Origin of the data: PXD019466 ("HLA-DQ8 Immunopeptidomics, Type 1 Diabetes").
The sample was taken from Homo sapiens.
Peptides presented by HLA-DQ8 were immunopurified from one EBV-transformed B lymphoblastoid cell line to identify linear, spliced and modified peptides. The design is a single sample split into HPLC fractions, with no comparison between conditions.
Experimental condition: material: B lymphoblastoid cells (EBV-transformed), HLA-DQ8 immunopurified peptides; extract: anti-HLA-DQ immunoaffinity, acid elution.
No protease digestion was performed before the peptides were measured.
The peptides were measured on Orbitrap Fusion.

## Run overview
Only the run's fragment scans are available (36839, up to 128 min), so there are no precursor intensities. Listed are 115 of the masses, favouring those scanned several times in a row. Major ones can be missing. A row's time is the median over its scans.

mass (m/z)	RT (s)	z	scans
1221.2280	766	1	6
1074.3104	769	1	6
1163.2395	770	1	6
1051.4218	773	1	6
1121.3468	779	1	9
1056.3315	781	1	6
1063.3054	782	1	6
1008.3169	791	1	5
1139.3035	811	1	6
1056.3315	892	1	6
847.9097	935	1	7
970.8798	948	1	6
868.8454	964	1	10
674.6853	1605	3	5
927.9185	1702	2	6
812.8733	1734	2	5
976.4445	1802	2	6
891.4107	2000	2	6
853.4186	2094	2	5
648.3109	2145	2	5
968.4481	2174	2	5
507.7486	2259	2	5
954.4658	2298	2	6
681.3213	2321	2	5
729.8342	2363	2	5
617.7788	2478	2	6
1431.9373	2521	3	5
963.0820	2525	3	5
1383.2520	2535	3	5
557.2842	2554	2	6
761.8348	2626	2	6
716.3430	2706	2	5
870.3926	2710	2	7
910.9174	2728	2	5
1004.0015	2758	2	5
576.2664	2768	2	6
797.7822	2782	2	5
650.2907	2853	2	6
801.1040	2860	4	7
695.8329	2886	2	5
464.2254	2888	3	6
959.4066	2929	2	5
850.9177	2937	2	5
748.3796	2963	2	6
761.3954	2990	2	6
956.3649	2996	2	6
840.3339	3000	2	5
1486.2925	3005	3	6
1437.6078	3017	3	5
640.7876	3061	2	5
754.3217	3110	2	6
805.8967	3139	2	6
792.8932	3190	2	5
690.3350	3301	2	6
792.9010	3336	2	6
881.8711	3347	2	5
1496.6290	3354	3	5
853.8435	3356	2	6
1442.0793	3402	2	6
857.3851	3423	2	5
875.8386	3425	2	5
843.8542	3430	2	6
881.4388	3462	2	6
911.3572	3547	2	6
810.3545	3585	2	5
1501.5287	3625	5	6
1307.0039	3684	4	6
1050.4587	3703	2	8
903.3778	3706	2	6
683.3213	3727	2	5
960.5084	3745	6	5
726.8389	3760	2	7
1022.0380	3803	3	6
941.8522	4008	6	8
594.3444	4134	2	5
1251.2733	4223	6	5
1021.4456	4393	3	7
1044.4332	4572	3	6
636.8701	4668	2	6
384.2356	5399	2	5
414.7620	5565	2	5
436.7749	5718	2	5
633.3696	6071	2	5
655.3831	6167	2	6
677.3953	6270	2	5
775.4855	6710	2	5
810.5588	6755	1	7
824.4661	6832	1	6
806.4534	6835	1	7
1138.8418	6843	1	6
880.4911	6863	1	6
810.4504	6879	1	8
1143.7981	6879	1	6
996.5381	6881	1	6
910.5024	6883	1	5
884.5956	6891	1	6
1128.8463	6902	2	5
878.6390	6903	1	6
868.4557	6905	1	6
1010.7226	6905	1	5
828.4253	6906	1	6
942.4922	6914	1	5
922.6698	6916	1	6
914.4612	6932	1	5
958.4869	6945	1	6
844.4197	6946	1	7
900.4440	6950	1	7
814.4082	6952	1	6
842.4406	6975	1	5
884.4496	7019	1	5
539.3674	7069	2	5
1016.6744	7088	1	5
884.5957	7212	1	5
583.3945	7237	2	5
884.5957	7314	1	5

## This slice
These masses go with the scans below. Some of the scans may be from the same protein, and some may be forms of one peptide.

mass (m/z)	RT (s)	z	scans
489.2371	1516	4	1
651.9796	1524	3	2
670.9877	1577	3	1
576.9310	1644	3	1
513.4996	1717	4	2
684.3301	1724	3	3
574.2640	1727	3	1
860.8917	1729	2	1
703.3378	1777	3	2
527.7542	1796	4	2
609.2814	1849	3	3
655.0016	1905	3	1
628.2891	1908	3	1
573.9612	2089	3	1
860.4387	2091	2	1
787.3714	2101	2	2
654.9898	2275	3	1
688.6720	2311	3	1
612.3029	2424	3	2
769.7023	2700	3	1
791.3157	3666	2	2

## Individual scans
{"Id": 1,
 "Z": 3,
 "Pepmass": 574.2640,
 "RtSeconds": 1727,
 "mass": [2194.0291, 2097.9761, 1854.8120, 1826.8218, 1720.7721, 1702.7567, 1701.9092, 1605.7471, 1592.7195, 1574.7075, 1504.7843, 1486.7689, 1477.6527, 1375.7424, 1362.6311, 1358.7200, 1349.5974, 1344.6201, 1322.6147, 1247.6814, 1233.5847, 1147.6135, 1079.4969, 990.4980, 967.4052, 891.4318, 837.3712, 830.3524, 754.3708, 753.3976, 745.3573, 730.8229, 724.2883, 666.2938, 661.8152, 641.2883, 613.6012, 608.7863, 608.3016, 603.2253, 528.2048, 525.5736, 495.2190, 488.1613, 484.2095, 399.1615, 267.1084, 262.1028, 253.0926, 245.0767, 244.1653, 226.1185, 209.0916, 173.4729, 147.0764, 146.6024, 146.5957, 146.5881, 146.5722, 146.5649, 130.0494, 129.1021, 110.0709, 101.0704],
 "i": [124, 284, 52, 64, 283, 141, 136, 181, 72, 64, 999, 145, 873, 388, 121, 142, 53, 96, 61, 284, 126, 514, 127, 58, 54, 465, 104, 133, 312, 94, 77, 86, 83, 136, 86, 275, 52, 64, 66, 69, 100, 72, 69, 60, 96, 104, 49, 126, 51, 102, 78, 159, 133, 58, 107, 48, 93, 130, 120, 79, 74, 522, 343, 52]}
Rank 1: DKDEDQVHIIEHDQ
Certainty: confident, 99%
Protein: Potassium channel subfamily K member 1 (KCNK1, O00180)
Interpreted peaks:
mz,ion
101.0704,Imm-Q
110.0709,Imm-H
130.0494,y1-NH3
147.0764,y1
226.1185,b2-H2O
245.0767,y2-NH3
253.0926,int. HD
262.1028,y2
267.1084,int. EH
399.1615,y3
484.2095,b8++
488.1613,int. DEDQ
495.2190,int. IEHD
528.2048,y4
603.2253,b5
608.7863,y10-NH3++
641.2883,y5
661.8152,b11++
730.8229,y12-NH3++
754.3708,y6
830.3524,b7
891.4318,y7
967.4052,b8
990.4980,y8
1233.5847,y10
1322.6147,b11
1344.6201,y11-H2O
1362.6311,y11
1477.6527,y12
1574.7075,b13
1605.7471,y13
1720.7721,p

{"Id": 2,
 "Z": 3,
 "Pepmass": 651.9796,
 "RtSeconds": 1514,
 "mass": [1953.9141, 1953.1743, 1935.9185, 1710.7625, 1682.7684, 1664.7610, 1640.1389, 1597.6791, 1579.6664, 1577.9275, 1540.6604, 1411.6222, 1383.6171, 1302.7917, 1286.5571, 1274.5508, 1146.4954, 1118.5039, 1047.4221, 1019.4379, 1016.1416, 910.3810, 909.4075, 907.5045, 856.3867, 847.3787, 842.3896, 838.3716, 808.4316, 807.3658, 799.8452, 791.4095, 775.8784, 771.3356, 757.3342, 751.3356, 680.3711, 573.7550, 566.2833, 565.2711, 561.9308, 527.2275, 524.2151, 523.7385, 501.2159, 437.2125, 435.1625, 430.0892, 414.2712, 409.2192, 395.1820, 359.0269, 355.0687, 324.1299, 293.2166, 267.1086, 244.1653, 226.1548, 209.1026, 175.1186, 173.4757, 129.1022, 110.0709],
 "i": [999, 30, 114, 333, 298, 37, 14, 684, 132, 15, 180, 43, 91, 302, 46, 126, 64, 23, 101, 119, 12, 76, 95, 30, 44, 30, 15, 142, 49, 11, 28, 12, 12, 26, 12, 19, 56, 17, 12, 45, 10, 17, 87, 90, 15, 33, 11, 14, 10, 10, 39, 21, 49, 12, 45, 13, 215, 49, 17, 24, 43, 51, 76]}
Rank 1: EEQRYTCHVQHEGLPK
Certainty: confident, 99%
Protein: HLA class I histocompatibility antigen, B alpha chain (HLA-B, P01889) (or a close relative)
Interpreted peaks:
mz,ion
110.0709,Imm-H
129.1022,y1-H2O
226.1548,y2-H2O
244.1653,y2
267.1086,int. HE
324.1299,int. HEG
395.1820,b6-H2O++
414.2712,y4
437.2125,int. HEGL
524.2151,b8++
565.2711,y10-H2O++
573.7550,b9++
680.3711,y6
775.8784,y13-NH3++
791.4095,y7-NH3
807.3658,b6
808.4316,y7
847.3787,b14-NH3++
907.5045,y8
910.3810,b7
1019.4379,a8
1047.4221,b8
1118.5039,a9
1146.4954,b9
1274.5508,b10
1383.6171,a11
1411.6222,b11
1540.6604,b12
1579.6664,b13-H2O
1597.6791,b13
1682.7684,a14
1710.7625,b14
1953.9141,p

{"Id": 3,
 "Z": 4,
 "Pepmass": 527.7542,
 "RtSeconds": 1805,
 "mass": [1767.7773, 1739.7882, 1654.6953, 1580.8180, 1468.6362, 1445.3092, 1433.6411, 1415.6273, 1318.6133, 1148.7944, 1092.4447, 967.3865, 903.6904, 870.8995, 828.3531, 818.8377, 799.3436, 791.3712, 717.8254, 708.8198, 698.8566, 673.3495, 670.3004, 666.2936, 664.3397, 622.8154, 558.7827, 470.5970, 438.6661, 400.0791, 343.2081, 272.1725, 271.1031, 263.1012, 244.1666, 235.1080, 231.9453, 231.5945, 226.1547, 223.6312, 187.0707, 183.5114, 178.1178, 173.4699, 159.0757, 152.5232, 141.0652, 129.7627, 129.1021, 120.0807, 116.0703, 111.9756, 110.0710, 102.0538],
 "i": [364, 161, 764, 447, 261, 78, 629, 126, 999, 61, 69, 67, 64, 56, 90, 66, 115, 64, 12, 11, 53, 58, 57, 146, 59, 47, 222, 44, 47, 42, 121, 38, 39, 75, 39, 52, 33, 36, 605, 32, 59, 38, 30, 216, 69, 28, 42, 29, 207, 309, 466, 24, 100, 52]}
Rank 1: GEEQRYTCHVQHEGLPKP
Certainty: confident, 99%
Protein: HLA class I histocompatibility antigen, B alpha chain (HLA-B, P01889) (or a close relative)
Interpreted peaks:
mz,ion
102.0538,Imm-E
110.0710,Imm-H
116.0703,y1
159.0757,a2
187.0707,b2
226.1547,y2-H2O
244.1666,y2
622.8154,y11++
664.3397,y12-H2O++
666.2936,b11++
673.3495,y12++
799.3436,b13++
818.8377,b14-H2O++
967.3865,b8
1468.6362,b12
1654.6953,b14
1739.7882,a15
1767.7773,b15

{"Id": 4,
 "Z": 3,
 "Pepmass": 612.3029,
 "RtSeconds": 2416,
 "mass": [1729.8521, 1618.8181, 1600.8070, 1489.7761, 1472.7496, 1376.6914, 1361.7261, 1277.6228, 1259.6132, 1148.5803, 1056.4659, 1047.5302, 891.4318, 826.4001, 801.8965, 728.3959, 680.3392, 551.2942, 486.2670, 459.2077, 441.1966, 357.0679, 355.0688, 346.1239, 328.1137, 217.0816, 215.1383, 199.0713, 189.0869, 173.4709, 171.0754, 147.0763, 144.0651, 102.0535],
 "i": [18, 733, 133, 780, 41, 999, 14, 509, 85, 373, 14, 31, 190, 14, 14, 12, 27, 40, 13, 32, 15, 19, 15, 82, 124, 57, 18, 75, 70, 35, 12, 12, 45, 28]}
Rank 1: DTELVETRPAGDRTFQ
Certainty: confident, 99%
Protein: HLA class I histocompatibility antigen, B alpha chain (HLA-B, P01889)
Interpreted peaks:
mz,ion
102.0535,Imm-E
147.0763,y1
189.0869,a2
199.0713,b2-H2O
217.0816,b2
328.1137,b3-H2O
346.1239,b3
441.1966,b4-H2O
459.2077,b4
486.2670,int. VETR
551.2942,y4
680.3392,y12-NH3++
891.4318,y8
1047.5302,y9
1148.5803,y10
1259.6132,y11-H2O
1277.6228,y11
1376.6914,y12
1472.7496,y13-NH3
1489.7761,y13
1600.8070,y14-H2O
1618.8181,y14

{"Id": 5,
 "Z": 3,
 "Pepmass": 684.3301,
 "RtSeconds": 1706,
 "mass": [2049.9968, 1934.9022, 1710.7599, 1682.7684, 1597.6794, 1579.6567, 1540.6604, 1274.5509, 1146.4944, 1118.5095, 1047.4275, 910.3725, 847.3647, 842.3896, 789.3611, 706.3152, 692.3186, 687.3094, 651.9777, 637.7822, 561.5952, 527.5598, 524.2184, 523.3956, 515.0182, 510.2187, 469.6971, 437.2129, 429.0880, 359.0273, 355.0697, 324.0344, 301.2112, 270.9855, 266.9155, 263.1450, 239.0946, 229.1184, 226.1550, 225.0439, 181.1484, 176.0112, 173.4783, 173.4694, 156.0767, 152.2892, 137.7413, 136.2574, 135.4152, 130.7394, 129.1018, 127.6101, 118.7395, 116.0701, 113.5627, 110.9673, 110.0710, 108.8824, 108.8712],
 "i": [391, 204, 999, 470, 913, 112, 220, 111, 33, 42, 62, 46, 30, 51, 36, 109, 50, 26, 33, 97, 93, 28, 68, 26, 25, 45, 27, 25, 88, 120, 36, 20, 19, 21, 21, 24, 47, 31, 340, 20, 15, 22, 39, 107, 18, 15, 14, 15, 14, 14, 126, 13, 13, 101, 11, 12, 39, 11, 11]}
Against scan 3, this peptide measures about 57.02 Da lighter. Shared peaks include that scan's y1. Moved by the same mass, divided by the ion's charge: scan 3's b8 to 910.3725 (b7 here), b11++ to 637.7822 (b10++ here), b14 to 1597.6794 (b13 here), b15 to 1710.7599 (b14 here).
Rank 1: EEQRYTCHVQHEGLPKP
Certainty: confident, 99%
Protein: HLA class I histocompatibility antigen, B alpha chain (HLA-B, P01889) (or a close relative)
Interpreted peaks:
mz,ion
110.0710,Imm-H
116.0701,y1
226.1550,y2-H2O
437.2129,int. HEGL
524.2184,b8++
637.7822,b10++
706.3152,b5
789.3611,b6-H2O
847.3647,b14-NH3++
910.3725,b7
1047.4275,b8
1118.5095,a9
1146.4944,b9
1274.5509,b10
1540.6604,b12
1579.6567,b13-H2O
1597.6794,b13
1682.7684,a14
1710.7599,b14

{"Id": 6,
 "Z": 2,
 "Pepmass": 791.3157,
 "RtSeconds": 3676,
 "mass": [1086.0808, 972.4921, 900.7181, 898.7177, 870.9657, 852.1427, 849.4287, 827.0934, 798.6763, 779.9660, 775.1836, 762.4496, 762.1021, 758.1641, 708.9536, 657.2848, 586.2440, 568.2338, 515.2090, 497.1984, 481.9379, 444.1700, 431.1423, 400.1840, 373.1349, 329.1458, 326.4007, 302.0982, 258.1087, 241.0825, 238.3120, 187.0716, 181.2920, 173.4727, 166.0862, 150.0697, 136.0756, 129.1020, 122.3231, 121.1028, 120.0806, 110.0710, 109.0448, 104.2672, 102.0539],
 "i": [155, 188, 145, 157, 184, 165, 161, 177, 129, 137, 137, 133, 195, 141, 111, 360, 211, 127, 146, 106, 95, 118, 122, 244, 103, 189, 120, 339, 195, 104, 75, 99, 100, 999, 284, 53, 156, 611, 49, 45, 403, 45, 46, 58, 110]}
Rank 1: ADAADAAAAEEEDGEF
Certainty: confident, 99%
Protein: Protein YIPF3 (YIPF3, Q9GZM5)
Interpreted peaks:
mz,ion
102.0539,Imm-E
120.0806,Imm-F
166.0862,y1
187.0716,b2
258.1087,b3
302.0982,int. EDG
329.1458,b4
373.1349,int. DAAD
431.1423,int. EEDG
444.1700,b5
497.1984,b6-H2O
515.2090,b6
568.2338,b7-H2O
586.2440,b7
657.2848,b8

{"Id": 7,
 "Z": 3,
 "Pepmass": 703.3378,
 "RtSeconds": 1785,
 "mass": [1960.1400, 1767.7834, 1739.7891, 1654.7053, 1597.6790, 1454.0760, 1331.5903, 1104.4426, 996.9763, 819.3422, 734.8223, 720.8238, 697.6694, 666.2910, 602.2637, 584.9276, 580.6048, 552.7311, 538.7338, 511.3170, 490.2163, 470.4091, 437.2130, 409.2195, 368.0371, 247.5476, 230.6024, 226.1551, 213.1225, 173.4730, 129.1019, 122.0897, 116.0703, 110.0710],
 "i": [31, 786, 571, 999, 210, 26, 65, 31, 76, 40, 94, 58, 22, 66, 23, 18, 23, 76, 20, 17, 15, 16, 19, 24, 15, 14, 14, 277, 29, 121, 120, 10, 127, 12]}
The same neutral mass as scan 3, at another charge and at about the same time. The peaks in common include that scan's b11++, b14, b15 and y1.
Rank 1: GEEQRYTCHVQHEGLPKP
Certainty: fairly confident, 90%
Protein: HLA class I histocompatibility antigen, B alpha chain (HLA-B, P01889) (or a close relative)
Interpreted peaks:
mz,ion
110.0710,Imm-H
116.0703,y1
226.1551,y2-H2O
437.2130,int. HEGL
511.3170,y5
552.7311,b9++
602.2637,b10++
666.2910,b11++
697.6694,p-NH3+++
734.8223,b12++
819.3422,b14-NH3++
996.9763,b17++
1104.4426,b9
1331.5903,b11
1597.6790,b13
1654.7053,b14
1739.7891,a15
1767.7834,b15

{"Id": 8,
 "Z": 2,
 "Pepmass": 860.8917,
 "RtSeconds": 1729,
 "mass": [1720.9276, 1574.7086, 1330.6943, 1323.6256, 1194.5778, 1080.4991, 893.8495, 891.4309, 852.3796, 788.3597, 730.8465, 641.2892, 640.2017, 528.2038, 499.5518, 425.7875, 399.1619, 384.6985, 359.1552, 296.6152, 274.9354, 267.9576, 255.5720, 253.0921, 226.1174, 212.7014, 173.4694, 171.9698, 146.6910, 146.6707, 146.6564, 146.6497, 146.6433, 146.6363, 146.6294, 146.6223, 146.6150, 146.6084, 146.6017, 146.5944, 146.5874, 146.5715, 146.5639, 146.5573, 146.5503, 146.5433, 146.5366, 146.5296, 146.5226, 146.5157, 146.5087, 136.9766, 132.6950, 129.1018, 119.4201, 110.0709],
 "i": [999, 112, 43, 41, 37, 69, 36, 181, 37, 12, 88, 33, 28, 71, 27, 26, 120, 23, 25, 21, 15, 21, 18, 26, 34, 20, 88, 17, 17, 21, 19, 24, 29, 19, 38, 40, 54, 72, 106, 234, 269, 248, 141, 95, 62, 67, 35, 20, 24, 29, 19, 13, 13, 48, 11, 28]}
The same neutral mass as scan 1, at another charge and at about the same time. The peaks in common include that scan's b13, y3, y4, y5 and y7.
Rank 1: DKDEDQVHIIEHDQ
Certainty: fairly confident, 90%
Protein: Potassium channel subfamily K member 1 (KCNK1, O00180)
Interpreted peaks:
mz,ion
110.0709,Imm-H
226.1174,b2-H2O
359.1552,b3
399.1619,y3
528.2038,y4
641.2892,y5
852.3796,p-NH3++
891.4309,y7
1080.4991,b9
1574.7086,b13

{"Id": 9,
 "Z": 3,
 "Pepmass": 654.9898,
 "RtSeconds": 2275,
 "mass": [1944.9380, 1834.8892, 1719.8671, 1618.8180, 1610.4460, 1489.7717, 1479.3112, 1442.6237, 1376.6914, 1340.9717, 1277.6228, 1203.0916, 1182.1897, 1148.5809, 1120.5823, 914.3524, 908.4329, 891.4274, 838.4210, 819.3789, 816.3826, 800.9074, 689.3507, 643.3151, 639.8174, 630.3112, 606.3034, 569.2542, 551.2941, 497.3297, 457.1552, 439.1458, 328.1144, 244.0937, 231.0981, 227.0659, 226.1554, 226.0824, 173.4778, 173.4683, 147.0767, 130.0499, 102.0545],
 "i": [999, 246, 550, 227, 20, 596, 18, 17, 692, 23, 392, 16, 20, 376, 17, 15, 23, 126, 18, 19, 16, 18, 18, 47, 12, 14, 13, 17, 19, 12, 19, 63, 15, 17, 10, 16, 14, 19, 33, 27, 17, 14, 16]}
Against scan 4, the neutral mass is about 128.06 Da heavier. Recurring here: scan 4's y1, y4, y8, y10, y11, y12, y13 and y14.
Rank 1: QDTELVETRPAGDRTFQ
Certainty: confident, 99%
Protein: HLA class I histocompatibility antigen, B alpha chain (HLA-B, P01889)
Interpreted peaks:
mz,ion
102.0545,Imm-E
130.0499,y1-NH3
147.0767,y1
226.0824,b2-H2O
227.0659,b2-NH3
231.0981,int. TE
244.0937,b2
328.1144,b3-NH3
457.1552,b4-NH3
551.2941,y4
569.2542,b5-H2O
630.3112,y11-H2O++
800.9074,y14-H2O++
891.4274,y8
1148.5809,y10
1277.6228,y11
1376.6914,y12
1489.7717,y13
1618.8180,y14
1719.8671,y15
1834.8892,y16

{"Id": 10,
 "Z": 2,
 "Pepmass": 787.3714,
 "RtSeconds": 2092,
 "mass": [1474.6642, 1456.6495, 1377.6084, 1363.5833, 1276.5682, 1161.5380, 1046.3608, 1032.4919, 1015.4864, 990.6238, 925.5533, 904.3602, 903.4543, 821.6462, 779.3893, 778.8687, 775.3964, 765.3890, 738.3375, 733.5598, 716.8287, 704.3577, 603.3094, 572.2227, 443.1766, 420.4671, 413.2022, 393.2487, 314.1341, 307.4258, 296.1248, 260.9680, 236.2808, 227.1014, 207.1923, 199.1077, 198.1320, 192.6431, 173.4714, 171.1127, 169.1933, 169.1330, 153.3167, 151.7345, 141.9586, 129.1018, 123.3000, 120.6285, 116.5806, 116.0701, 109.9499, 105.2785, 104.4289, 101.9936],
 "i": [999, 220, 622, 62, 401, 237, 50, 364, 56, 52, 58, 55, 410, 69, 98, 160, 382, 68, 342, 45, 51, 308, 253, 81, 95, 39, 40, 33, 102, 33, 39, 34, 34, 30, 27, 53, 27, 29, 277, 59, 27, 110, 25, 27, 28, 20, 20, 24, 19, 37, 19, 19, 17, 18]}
Rank 1: VPTDEEQATGLERE
Certainty: confident, 99%
Protein: Cytochrome c oxidase subunit 5B, mitochondrial (COX5B, P10606)
Interpreted peaks:
mz,ion
169.1330,a2
171.1127,int. GL
199.1077,int. PT
296.1248,int. PTD-H2O
314.1341,int. PTD
413.2022,b4
443.1766,int. PTDE
572.2227,int. PTDEE
603.3094,y5
704.3577,y6
775.3964,y7
903.4543,y8
1032.4919,y9
1161.5380,y10
1276.5682,y11
1377.6084,y12
1456.6495,y13-H2O
1474.6642,y13

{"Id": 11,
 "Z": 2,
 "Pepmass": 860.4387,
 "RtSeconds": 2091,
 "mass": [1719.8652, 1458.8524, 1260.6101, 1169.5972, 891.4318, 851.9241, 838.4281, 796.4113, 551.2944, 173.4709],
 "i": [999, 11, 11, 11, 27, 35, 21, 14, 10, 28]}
Rank 1: TELVETRPAGDRTFQ
Certainty: tentative, 60%
Protein: HLA class I histocompatibility antigen, B alpha chain (HLA-B, P01889), if the peptide is right
Interpreted peaks:
mz,ion
551.2944,y4
851.9241,p-NH3++
891.4318,y8
1169.5972,b11
1260.6101,y11-NH3
1719.8652,p

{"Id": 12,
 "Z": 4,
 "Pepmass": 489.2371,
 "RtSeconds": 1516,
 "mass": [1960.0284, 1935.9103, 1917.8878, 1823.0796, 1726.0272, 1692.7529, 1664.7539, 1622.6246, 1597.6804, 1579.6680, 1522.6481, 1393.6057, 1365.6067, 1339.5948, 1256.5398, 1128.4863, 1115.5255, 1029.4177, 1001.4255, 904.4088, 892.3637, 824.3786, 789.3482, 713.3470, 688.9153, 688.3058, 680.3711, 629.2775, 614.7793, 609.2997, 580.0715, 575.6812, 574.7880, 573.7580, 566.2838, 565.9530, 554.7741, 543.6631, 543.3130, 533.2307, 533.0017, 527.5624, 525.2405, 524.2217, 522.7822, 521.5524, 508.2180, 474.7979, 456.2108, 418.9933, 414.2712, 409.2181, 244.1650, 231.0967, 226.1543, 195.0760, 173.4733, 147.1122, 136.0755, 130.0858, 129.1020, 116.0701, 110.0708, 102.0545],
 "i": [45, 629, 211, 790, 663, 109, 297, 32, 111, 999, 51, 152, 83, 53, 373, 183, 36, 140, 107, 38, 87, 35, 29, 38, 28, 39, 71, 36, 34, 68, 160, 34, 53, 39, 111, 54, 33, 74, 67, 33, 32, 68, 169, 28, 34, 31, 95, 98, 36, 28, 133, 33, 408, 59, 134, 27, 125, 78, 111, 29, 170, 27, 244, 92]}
Same neutral mass as scan 2, in a different charge state and at about the same time. Shared peaks include scan 2's b8++, b9++, b13, y2, y4 and y6.
Rank 1: EEQRYTCHVQHEGLPK
Certainty: confident, 99%
Protein: HLA class I histocompatibility antigen, B alpha chain (HLA-B, P01889) (or a close relative)
Interpreted peaks:
mz,ion
102.0545,a1
110.0708,Imm-H
129.1020,y1-H2O
130.0858,y1-NH3
136.0755,Imm-Y
147.1122,y1
226.1543,y2-H2O
231.0967,a2
244.1650,y2
414.2712,y4
522.7822,y9++
524.2217,b8++
525.2405,b4-H2O
533.2307,b13+++
543.3130,y5
565.9530,y14+++
573.7580,b9++
680.3711,y6
688.3058,b5-H2O
789.3482,b6-H2O
892.3637,b7-H2O
904.4088,b15++
1029.4177,b8-H2O
1128.4863,b9-H2O
1256.5398,b10-H2O
1393.6057,b11-H2O
1522.6481,b12-H2O
1579.6680,b13-H2O
1597.6804,b13
1692.7529,b14-H2O

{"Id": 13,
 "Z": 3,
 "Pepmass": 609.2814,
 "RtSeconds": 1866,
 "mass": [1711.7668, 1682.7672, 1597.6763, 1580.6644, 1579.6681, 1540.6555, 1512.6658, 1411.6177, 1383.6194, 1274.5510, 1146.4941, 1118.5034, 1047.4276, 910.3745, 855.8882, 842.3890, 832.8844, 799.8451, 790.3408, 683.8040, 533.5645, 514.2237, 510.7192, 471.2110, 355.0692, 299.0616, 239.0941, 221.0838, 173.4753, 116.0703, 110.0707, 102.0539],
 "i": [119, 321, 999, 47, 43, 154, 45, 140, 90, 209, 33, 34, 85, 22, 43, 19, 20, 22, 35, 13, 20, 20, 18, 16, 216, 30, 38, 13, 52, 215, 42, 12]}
Against scan 2, the neutral mass is about 128.09 Da lighter. Recurring here: that scan's b7, b8, b9, b10, b11, b12 and b13. Shifted by that mass: that scan's y2 to 116.0703 (y1 here).
Rank 1: EEQRYTCHVQHEGLP
Certainty: confident, 99%
Protein: HLA class I histocompatibility antigen, B alpha chain (HLA-B, P01889) (or a close relative)
Interpreted peaks:
mz,ion
102.0539,a1
110.0707,Imm-H
116.0703,y1
790.3408,b6-NH3
855.8882,b14++
910.3745,b7
1047.4276,b8
1118.5034,a9
1146.4941,b9
1274.5510,b10
1383.6194,a11
1411.6177,b11
1512.6658,a12
1540.6555,b12
1579.6681,b13-H2O
1580.6644,b13-NH3
1597.6763,b13

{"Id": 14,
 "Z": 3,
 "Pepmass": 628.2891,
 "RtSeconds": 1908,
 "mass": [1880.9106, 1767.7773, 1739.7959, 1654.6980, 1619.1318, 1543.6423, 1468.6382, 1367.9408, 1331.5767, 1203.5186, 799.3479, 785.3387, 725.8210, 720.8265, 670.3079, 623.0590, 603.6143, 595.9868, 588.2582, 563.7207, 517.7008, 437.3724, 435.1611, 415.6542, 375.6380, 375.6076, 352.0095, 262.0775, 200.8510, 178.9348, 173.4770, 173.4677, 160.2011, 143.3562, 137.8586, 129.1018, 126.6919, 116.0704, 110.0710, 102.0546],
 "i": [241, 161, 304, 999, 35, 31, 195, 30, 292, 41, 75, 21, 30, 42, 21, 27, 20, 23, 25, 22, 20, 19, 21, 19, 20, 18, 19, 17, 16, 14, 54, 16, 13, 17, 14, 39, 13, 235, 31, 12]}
Against scan 13, this peptide measures about 57.02 Da heavier. Shared peaks include scan 13's y1. Shifted by that mass: scan 13's b9 to 1203.5186 (b10 here), b10 to 1331.5767 (b11 here), b11 to 1468.6382 (b12 here), b13 to 1654.6980 (b14 here).
Rank 1: GEEQRYTCHVQHEGLP
Certainty: fairly confident, 90%
Protein: HLA class I histocompatibility antigen, B alpha chain (HLA-B, P01889) (or a close relative)
Interpreted peaks:
mz,ion
102.0546,Imm-E
110.0710,Imm-H
116.0704,y1
725.8210,b12-H2O++
799.3479,b13++
1203.5186,b10
1331.5767,b11
1468.6382,b12
1654.6980,b14
1739.7959,a15
1767.7773,b15

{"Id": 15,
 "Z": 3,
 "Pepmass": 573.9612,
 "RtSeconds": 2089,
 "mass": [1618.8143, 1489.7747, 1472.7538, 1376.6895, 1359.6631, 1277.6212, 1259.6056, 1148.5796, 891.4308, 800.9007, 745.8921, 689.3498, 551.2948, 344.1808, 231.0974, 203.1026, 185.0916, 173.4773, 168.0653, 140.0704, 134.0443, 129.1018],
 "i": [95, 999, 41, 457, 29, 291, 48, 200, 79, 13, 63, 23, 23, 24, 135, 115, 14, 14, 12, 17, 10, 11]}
Compared with scan 4, the neutral mass is about 115.03 Da lighter. Shared peaks include scan 4's y4, y8, y10, y11, y12, y13 and y14. Shifted by that mass: scan 4's b3 to 231.0974 (b2 here), b4 to 344.1808 (b3 here).
Rank 1: TELVETRPAGDRTFQ
Certainty: confident, 99%
Protein: HLA class I histocompatibility antigen, B alpha chain (HLA-B, P01889)
Interpreted peaks:
mz,ion
203.1026,a2
231.0974,b2
344.1808,b3
551.2948,y4
800.9007,y14-H2O++
891.4308,y8
1148.5796,y10
1259.6056,y11-H2O
1277.6212,y11
1359.6631,y12-NH3
1376.6895,y12
1472.7538,y13-NH3
1489.7747,y13
1618.8143,y14

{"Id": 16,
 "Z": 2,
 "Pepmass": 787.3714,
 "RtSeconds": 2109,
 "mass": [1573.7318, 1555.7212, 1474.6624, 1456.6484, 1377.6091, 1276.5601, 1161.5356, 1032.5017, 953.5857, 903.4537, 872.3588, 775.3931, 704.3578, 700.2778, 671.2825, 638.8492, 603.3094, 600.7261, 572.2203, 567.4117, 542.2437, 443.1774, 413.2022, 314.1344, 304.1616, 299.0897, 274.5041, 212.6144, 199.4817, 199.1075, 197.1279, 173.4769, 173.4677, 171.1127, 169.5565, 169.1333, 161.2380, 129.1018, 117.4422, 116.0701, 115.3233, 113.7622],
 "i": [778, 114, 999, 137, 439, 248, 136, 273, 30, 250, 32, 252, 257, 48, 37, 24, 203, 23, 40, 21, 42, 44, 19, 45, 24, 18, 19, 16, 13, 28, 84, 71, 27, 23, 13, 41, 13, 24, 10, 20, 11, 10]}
Same precursor as scan 10 and at about the same time. Shared peaks include scan 10's y6, y7, y8, y9, y10, y11, y12 and y13.
Rank 1: VPTDEEQATGLERE
Certainty: confident, 99%
Protein: Cytochrome c oxidase subunit 5B, mitochondrial (COX5B, P10606)
Interpreted peaks:
mz,ion
169.1333,a2
171.1127,int. GL
197.1279,b2
199.1075,int. PT
304.1616,y2
314.1344,int. PTD
413.2022,b4
443.1774,int. PTDE
542.2437,b5
572.2203,int. PTDEE
603.3094,y5
671.2825,b6
700.2778,int. PTDEEQ
704.3578,y6
775.3931,y7
903.4537,y8
1032.5017,y9
1161.5356,y10
1276.5601,y11
1377.6091,y12
1456.6484,y13-H2O
1474.6624,y13
1573.7318,p

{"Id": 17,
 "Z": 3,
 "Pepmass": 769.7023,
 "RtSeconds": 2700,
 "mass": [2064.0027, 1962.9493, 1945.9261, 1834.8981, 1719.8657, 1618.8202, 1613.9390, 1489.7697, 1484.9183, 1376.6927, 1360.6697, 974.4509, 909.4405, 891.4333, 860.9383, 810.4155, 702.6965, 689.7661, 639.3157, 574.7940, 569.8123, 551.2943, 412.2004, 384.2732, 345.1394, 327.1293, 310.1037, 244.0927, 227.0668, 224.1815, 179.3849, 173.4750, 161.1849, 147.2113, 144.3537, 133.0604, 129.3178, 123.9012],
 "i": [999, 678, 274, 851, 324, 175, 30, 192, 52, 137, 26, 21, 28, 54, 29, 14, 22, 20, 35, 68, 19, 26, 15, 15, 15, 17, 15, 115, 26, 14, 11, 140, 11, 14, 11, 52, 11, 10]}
Relative to scan 9, this peptide measures about 344.14 Da heavier. Shared peaks include that scan's y4, y8, y12, y13, y14, y15 and y16.
Rank 1: DQTQDTELVETRPAGDRTFQ
Certainty: confident, 99%
Protein: HLA class I histocompatibility antigen, B alpha chain (HLA-B, P01889)
Interpreted peaks:
mz,ion
227.0668,b2-NH3
244.0927,b2
327.1293,b3-H2O
345.1394,b3
551.2943,y4
574.7940,y10++
639.3157,y11++
891.4333,y8
909.4405,y16-NH3++
1376.6927,y12
1489.7697,y13
1618.8202,y14
1719.8657,y15
1834.8981,y16
1945.9261,y17-NH3
1962.9493,y17
2064.0027,y18

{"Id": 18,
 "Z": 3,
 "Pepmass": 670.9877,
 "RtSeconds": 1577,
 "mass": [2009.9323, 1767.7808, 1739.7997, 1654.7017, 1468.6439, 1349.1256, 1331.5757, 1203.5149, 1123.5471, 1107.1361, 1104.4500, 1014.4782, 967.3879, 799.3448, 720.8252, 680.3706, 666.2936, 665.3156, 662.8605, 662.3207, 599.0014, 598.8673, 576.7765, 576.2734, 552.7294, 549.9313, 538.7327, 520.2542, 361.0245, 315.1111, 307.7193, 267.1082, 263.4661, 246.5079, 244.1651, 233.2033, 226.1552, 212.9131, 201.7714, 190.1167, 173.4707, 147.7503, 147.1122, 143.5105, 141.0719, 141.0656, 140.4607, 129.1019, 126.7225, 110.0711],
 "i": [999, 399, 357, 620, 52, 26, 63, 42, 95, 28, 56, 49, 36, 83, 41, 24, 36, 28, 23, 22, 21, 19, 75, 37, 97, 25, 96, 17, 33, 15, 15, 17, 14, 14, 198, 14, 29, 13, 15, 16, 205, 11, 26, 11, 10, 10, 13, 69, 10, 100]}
Against scan 12, the neutral mass is about 57.02 Da heavier. Recurring here: that scan's y1, y2 and y6. Shifted by that mass, divided by the ion's charge: scan 12's b8++ to 552.7294 (b9++ here), b13 to 1654.7017 (b14 here).
Rank 1: GEEQRYTCHVQHEGLPK
Certainty: confident, 99%
Protein: HLA class I histocompatibility antigen, B alpha chain (HLA-B, P01889) (or a close relative)
Interpreted peaks:
mz,ion
110.0711,Imm-H
129.1019,y1-H2O
147.1122,y1
226.1552,y2-H2O
244.1651,y2
267.1082,int. HE
552.7294,b9++
665.3156,p-NH3+++
666.2936,b11++
680.3706,y6
799.3448,b13++
967.3879,b8
1104.4500,b9
1203.5149,b10
1331.5757,b11
1468.6439,b12
1654.7017,b14
1767.7808,b15

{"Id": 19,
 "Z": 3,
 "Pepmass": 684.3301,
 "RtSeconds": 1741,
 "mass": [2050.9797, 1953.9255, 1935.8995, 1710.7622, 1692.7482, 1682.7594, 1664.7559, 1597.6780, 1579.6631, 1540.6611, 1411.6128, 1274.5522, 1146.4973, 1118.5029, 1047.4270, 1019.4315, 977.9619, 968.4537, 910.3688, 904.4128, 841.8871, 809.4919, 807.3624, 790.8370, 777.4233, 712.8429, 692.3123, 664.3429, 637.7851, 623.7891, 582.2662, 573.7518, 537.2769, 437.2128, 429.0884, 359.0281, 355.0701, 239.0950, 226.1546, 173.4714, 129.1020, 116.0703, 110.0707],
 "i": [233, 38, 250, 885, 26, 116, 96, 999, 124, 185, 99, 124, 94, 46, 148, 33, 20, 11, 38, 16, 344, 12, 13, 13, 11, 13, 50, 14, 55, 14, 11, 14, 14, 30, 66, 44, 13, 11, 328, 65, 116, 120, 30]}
The same precursor as scan 5. Recurring here: that scan's b8, b9, b10, b10++, b12, b13, b14 and y1.
Rank 1: EEQRYTCHVQHEGLPKP
Certainty: confident, 99%
Protein: HLA class I histocompatibility antigen, B alpha chain (HLA-B, P01889) (or a close relative)
Interpreted peaks:
mz,ion
110.0707,Imm-H
116.0703,y1
226.1546,y2-H2O
437.2128,int. HEGL
573.7518,b9++
637.7851,b10++
777.4233,y7
790.8370,b13-NH3++
807.3624,b6
904.4128,b15++
910.3688,b7
968.4537,b16++
1019.4315,a8
1047.4270,b8
1118.5029,a9
1146.4973,b9
1274.5522,b10
1411.6128,b11
1540.6611,b12
1579.6631,b13-H2O
1597.6780,b13
1682.7594,a14
1692.7482,b14-H2O
1710.7622,b14
1935.8995,b16
2050.9797,p

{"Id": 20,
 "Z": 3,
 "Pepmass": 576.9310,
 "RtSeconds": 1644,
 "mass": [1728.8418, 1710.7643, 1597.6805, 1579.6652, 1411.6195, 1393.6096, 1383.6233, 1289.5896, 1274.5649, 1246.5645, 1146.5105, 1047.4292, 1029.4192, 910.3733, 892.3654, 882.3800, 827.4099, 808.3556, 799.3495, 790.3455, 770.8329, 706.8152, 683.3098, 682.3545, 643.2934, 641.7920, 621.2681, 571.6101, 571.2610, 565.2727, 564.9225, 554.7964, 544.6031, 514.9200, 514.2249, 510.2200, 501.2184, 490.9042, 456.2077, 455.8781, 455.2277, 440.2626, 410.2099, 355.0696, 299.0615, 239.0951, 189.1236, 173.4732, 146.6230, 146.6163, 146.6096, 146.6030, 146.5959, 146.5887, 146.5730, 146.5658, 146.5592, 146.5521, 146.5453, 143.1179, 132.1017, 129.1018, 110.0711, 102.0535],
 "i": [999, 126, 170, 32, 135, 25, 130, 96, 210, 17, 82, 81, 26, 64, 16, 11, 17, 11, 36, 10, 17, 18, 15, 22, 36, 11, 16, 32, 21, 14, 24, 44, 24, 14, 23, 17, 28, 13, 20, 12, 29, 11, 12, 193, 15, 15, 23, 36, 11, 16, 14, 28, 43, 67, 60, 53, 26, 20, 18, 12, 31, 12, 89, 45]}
Compared with scan 13, this peptide measures about 97.05 Da lighter. Recurring here: that scan's b7, b8, b9, b10, b11 and b13.
Rank 1: EEQRYTCHVQHEGL
Certainty: confident, 99%
Protein: HLA class I histocompatibility antigen, B alpha chain (HLA-B, P01889) (or a close relative)
Interpreted peaks:
mz,ion
102.0535,a1
110.0711,Imm-H
132.1017,y1
189.1236,y2
410.2099,y7++
455.2277,y4
490.9042,y12+++
565.2727,y5-H2O
571.2610,p-NH3+++
682.3545,y6
770.8329,b12++
790.3455,b6-NH3
799.3495,b13++
882.3800,a7
892.3654,b7-H2O
910.3733,b7
1029.4192,b8-H2O
1047.4292,b8
1146.5105,b9
1246.5645,a10
1274.5649,b10
1383.6233,a11
1393.6096,b11-H2O
1411.6195,b11
1579.6652,b13-H2O
1597.6805,b13

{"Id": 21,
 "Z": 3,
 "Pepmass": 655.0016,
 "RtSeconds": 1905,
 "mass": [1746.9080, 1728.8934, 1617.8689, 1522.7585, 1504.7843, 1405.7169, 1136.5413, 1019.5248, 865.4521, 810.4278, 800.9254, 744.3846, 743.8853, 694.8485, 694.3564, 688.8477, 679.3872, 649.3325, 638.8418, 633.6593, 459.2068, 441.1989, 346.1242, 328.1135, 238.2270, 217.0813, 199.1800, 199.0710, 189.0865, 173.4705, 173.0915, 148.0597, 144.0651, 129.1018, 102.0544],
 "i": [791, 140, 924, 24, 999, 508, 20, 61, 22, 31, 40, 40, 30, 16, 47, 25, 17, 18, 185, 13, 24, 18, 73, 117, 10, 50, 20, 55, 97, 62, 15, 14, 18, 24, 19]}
Compared with scan 4, the neutral mass is about 128.10 Da heavier. The peaks in common include scan 4's b2, b3 and b4. Moved by the same mass: that scan's y4 to 679.3872 (y5 here), y8 to 1019.5248 (y9 here), y11 to 1405.7169 (y12 here), y12 to 1504.7843 (y13 here), y13 to 1617.8689 (y14 here).
Rank 1: DTELVETRPAGDRTFQK
Certainty: fairly confident, 90%
Protein: HLA class I histocompatibility antigen, B alpha chain (HLA-B, P01889)
Interpreted peaks:
mz,ion
102.0544,Imm-E
129.1018,y1-H2O
189.0865,a2
199.0710,b2-H2O
217.0813,b2
328.1135,b3-H2O
346.1242,b3
441.1989,b4-H2O
459.2068,b4
638.8418,y11++
679.3872,y5
694.3564,y12-H2O++
694.8485,y12-NH3++
743.8853,y13-H2O++
744.3846,y13-NH3++
800.9254,y14-NH3++
865.4521,y15-NH3++
1019.5248,y9
1405.7169,y12
1504.7843,y13
1617.8689,y14
1728.8934,y15-H2O
1746.9080,y15

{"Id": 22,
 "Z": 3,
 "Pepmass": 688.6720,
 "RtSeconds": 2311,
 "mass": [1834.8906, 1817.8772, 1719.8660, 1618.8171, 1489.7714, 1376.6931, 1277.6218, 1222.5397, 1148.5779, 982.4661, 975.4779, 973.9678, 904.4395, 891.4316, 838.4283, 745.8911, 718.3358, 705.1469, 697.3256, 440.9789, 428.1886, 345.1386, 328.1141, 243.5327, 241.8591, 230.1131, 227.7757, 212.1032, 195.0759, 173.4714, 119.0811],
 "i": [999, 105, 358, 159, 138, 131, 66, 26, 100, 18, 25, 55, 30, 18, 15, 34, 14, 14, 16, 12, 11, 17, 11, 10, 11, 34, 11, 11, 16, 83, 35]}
Relative to scan 9, the neutral mass is about 101.05 Da heavier. Recurring here: scan 9's y8, y10, y11, y12, y13, y14, y15 and y16. Shifted by that mass: that scan's b2 to 345.1386 (b3 here).
Rank 1: TQDTELVETRPAGDRTFQ
Certainty: fairly confident, 90%
Protein: HLA class I histocompatibility antigen, B alpha chain (HLA-B, P01889)
Interpreted peaks:
mz,ion
212.1032,b2-H2O
230.1131,b2
328.1141,b3-NH3
345.1386,b3
891.4316,y8
1148.5779,y10
1277.6218,y11
1376.6931,y12
1489.7714,y13
1618.8171,y14
1719.8660,y15
1817.8772,y16-NH3
1834.8906,y16

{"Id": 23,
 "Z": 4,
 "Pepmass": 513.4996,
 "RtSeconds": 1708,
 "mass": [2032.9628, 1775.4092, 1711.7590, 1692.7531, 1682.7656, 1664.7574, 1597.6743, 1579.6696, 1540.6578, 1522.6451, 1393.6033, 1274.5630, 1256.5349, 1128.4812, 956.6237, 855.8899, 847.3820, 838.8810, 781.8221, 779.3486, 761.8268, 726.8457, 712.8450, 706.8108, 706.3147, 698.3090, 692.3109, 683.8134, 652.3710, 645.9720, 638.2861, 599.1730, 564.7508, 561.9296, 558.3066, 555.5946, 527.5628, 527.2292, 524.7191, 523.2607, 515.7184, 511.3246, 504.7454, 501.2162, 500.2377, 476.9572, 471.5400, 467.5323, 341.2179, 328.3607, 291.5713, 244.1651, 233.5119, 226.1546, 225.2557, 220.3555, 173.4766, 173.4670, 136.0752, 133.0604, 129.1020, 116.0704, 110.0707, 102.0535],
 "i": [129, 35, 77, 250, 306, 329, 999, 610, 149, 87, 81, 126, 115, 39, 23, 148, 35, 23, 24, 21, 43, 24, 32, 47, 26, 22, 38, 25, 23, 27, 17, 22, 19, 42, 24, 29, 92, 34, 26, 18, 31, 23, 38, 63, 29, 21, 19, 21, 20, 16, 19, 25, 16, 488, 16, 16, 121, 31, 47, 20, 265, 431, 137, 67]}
The same neutral mass as scan 5, at another charge and at about the same time. Recurring here: that scan's b5, b10, b12, b13 and y1.
Rank 1: EEQRYTCHVQHEGLPKP
Certainty: fairly confident, 90%
Protein: HLA class I histocompatibility antigen, B alpha chain (HLA-B, P01889) (or a close relative)
Interpreted peaks:
mz,ion
102.0535,a1
110.0707,Imm-H
116.0704,y1
136.0752,Imm-Y
226.1546,y2-H2O
244.1651,y2
341.2179,y3
511.3246,y5
564.7508,b9-H2O++
645.9720,b16+++
706.3147,b5
761.8268,b12-H2O++
847.3820,b14-NH3++
855.8899,b14++
1128.4812,b9-H2O
1256.5349,b10-H2O
1274.5630,b10
1393.6033,b11-H2O
1522.6451,b12-H2O
1540.6578,b12
1579.6696,b13-H2O
1597.6743,b13
1692.7531,b14-H2O

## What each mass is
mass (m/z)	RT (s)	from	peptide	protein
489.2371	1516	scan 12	EEQRYTCHVQHEGLPK	HLA-B (or a close relative)
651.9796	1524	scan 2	EEQRYTCHVQHEGLPK	HLA-B (or a close relative)
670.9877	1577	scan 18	GEEQRYTCHVQHEGLPK	HLA-B (or a close relative)
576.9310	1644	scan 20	EEQRYTCHVQHEGL	HLA-B (or a close relative)
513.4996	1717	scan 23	EEQRYTCHVQHEGLPKP	HLA-B (or a close relative)
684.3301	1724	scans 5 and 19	EEQRYTCHVQHEGLPKP	HLA-B (or a close relative)
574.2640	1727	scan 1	DKDEDQVHIIEHDQ	KCNK1
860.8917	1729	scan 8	DKDEDQVHIIEHDQ	KCNK1
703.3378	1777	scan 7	GEEQRYTCHVQHEGLPKP	HLA-B (or a close relative)
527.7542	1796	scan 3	GEEQRYTCHVQHEGLPKP	HLA-B (or a close relative)
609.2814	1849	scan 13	EEQRYTCHVQHEGLP	HLA-B (or a close relative)
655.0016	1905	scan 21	DTELVETRPAGDRTFQK	HLA-B
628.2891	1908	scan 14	GEEQRYTCHVQHEGLP	HLA-B (or a close relative)
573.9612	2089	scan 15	TELVETRPAGDRTFQ	HLA-B
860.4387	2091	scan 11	TELVETRPAGDRTFQ (uncertain)	HLA-B, if the peptide is right
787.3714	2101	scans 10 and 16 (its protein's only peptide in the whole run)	VPTDEEQATGLERE	COX5B (rests on one peptide)
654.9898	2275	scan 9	QDTELVETRPAGDRTFQ	HLA-B
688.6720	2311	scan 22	TQDTELVETRPAGDRTFQ	HLA-B
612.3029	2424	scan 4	DTELVETRPAGDRTFQ	HLA-B
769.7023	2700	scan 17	DQTQDTELVETRPAGDRTFQ	HLA-B
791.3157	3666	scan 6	ADAADAAAAEEEDGEF	YIPF3

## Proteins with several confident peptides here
- Scans 2, 3, 4, 5, 7, 9, 12, 13, 14, 15, 17, 18, 19, 20, 21, 22 and 23: 13 peptides of HLA class I histocompatibility antigen, B alpha chain (HLA-B, P01889). These scans cover residues 247-267 and 276-293 of its 362 residues. 7 of the peptides could also come from a close relative. Scan 11 may belong here too.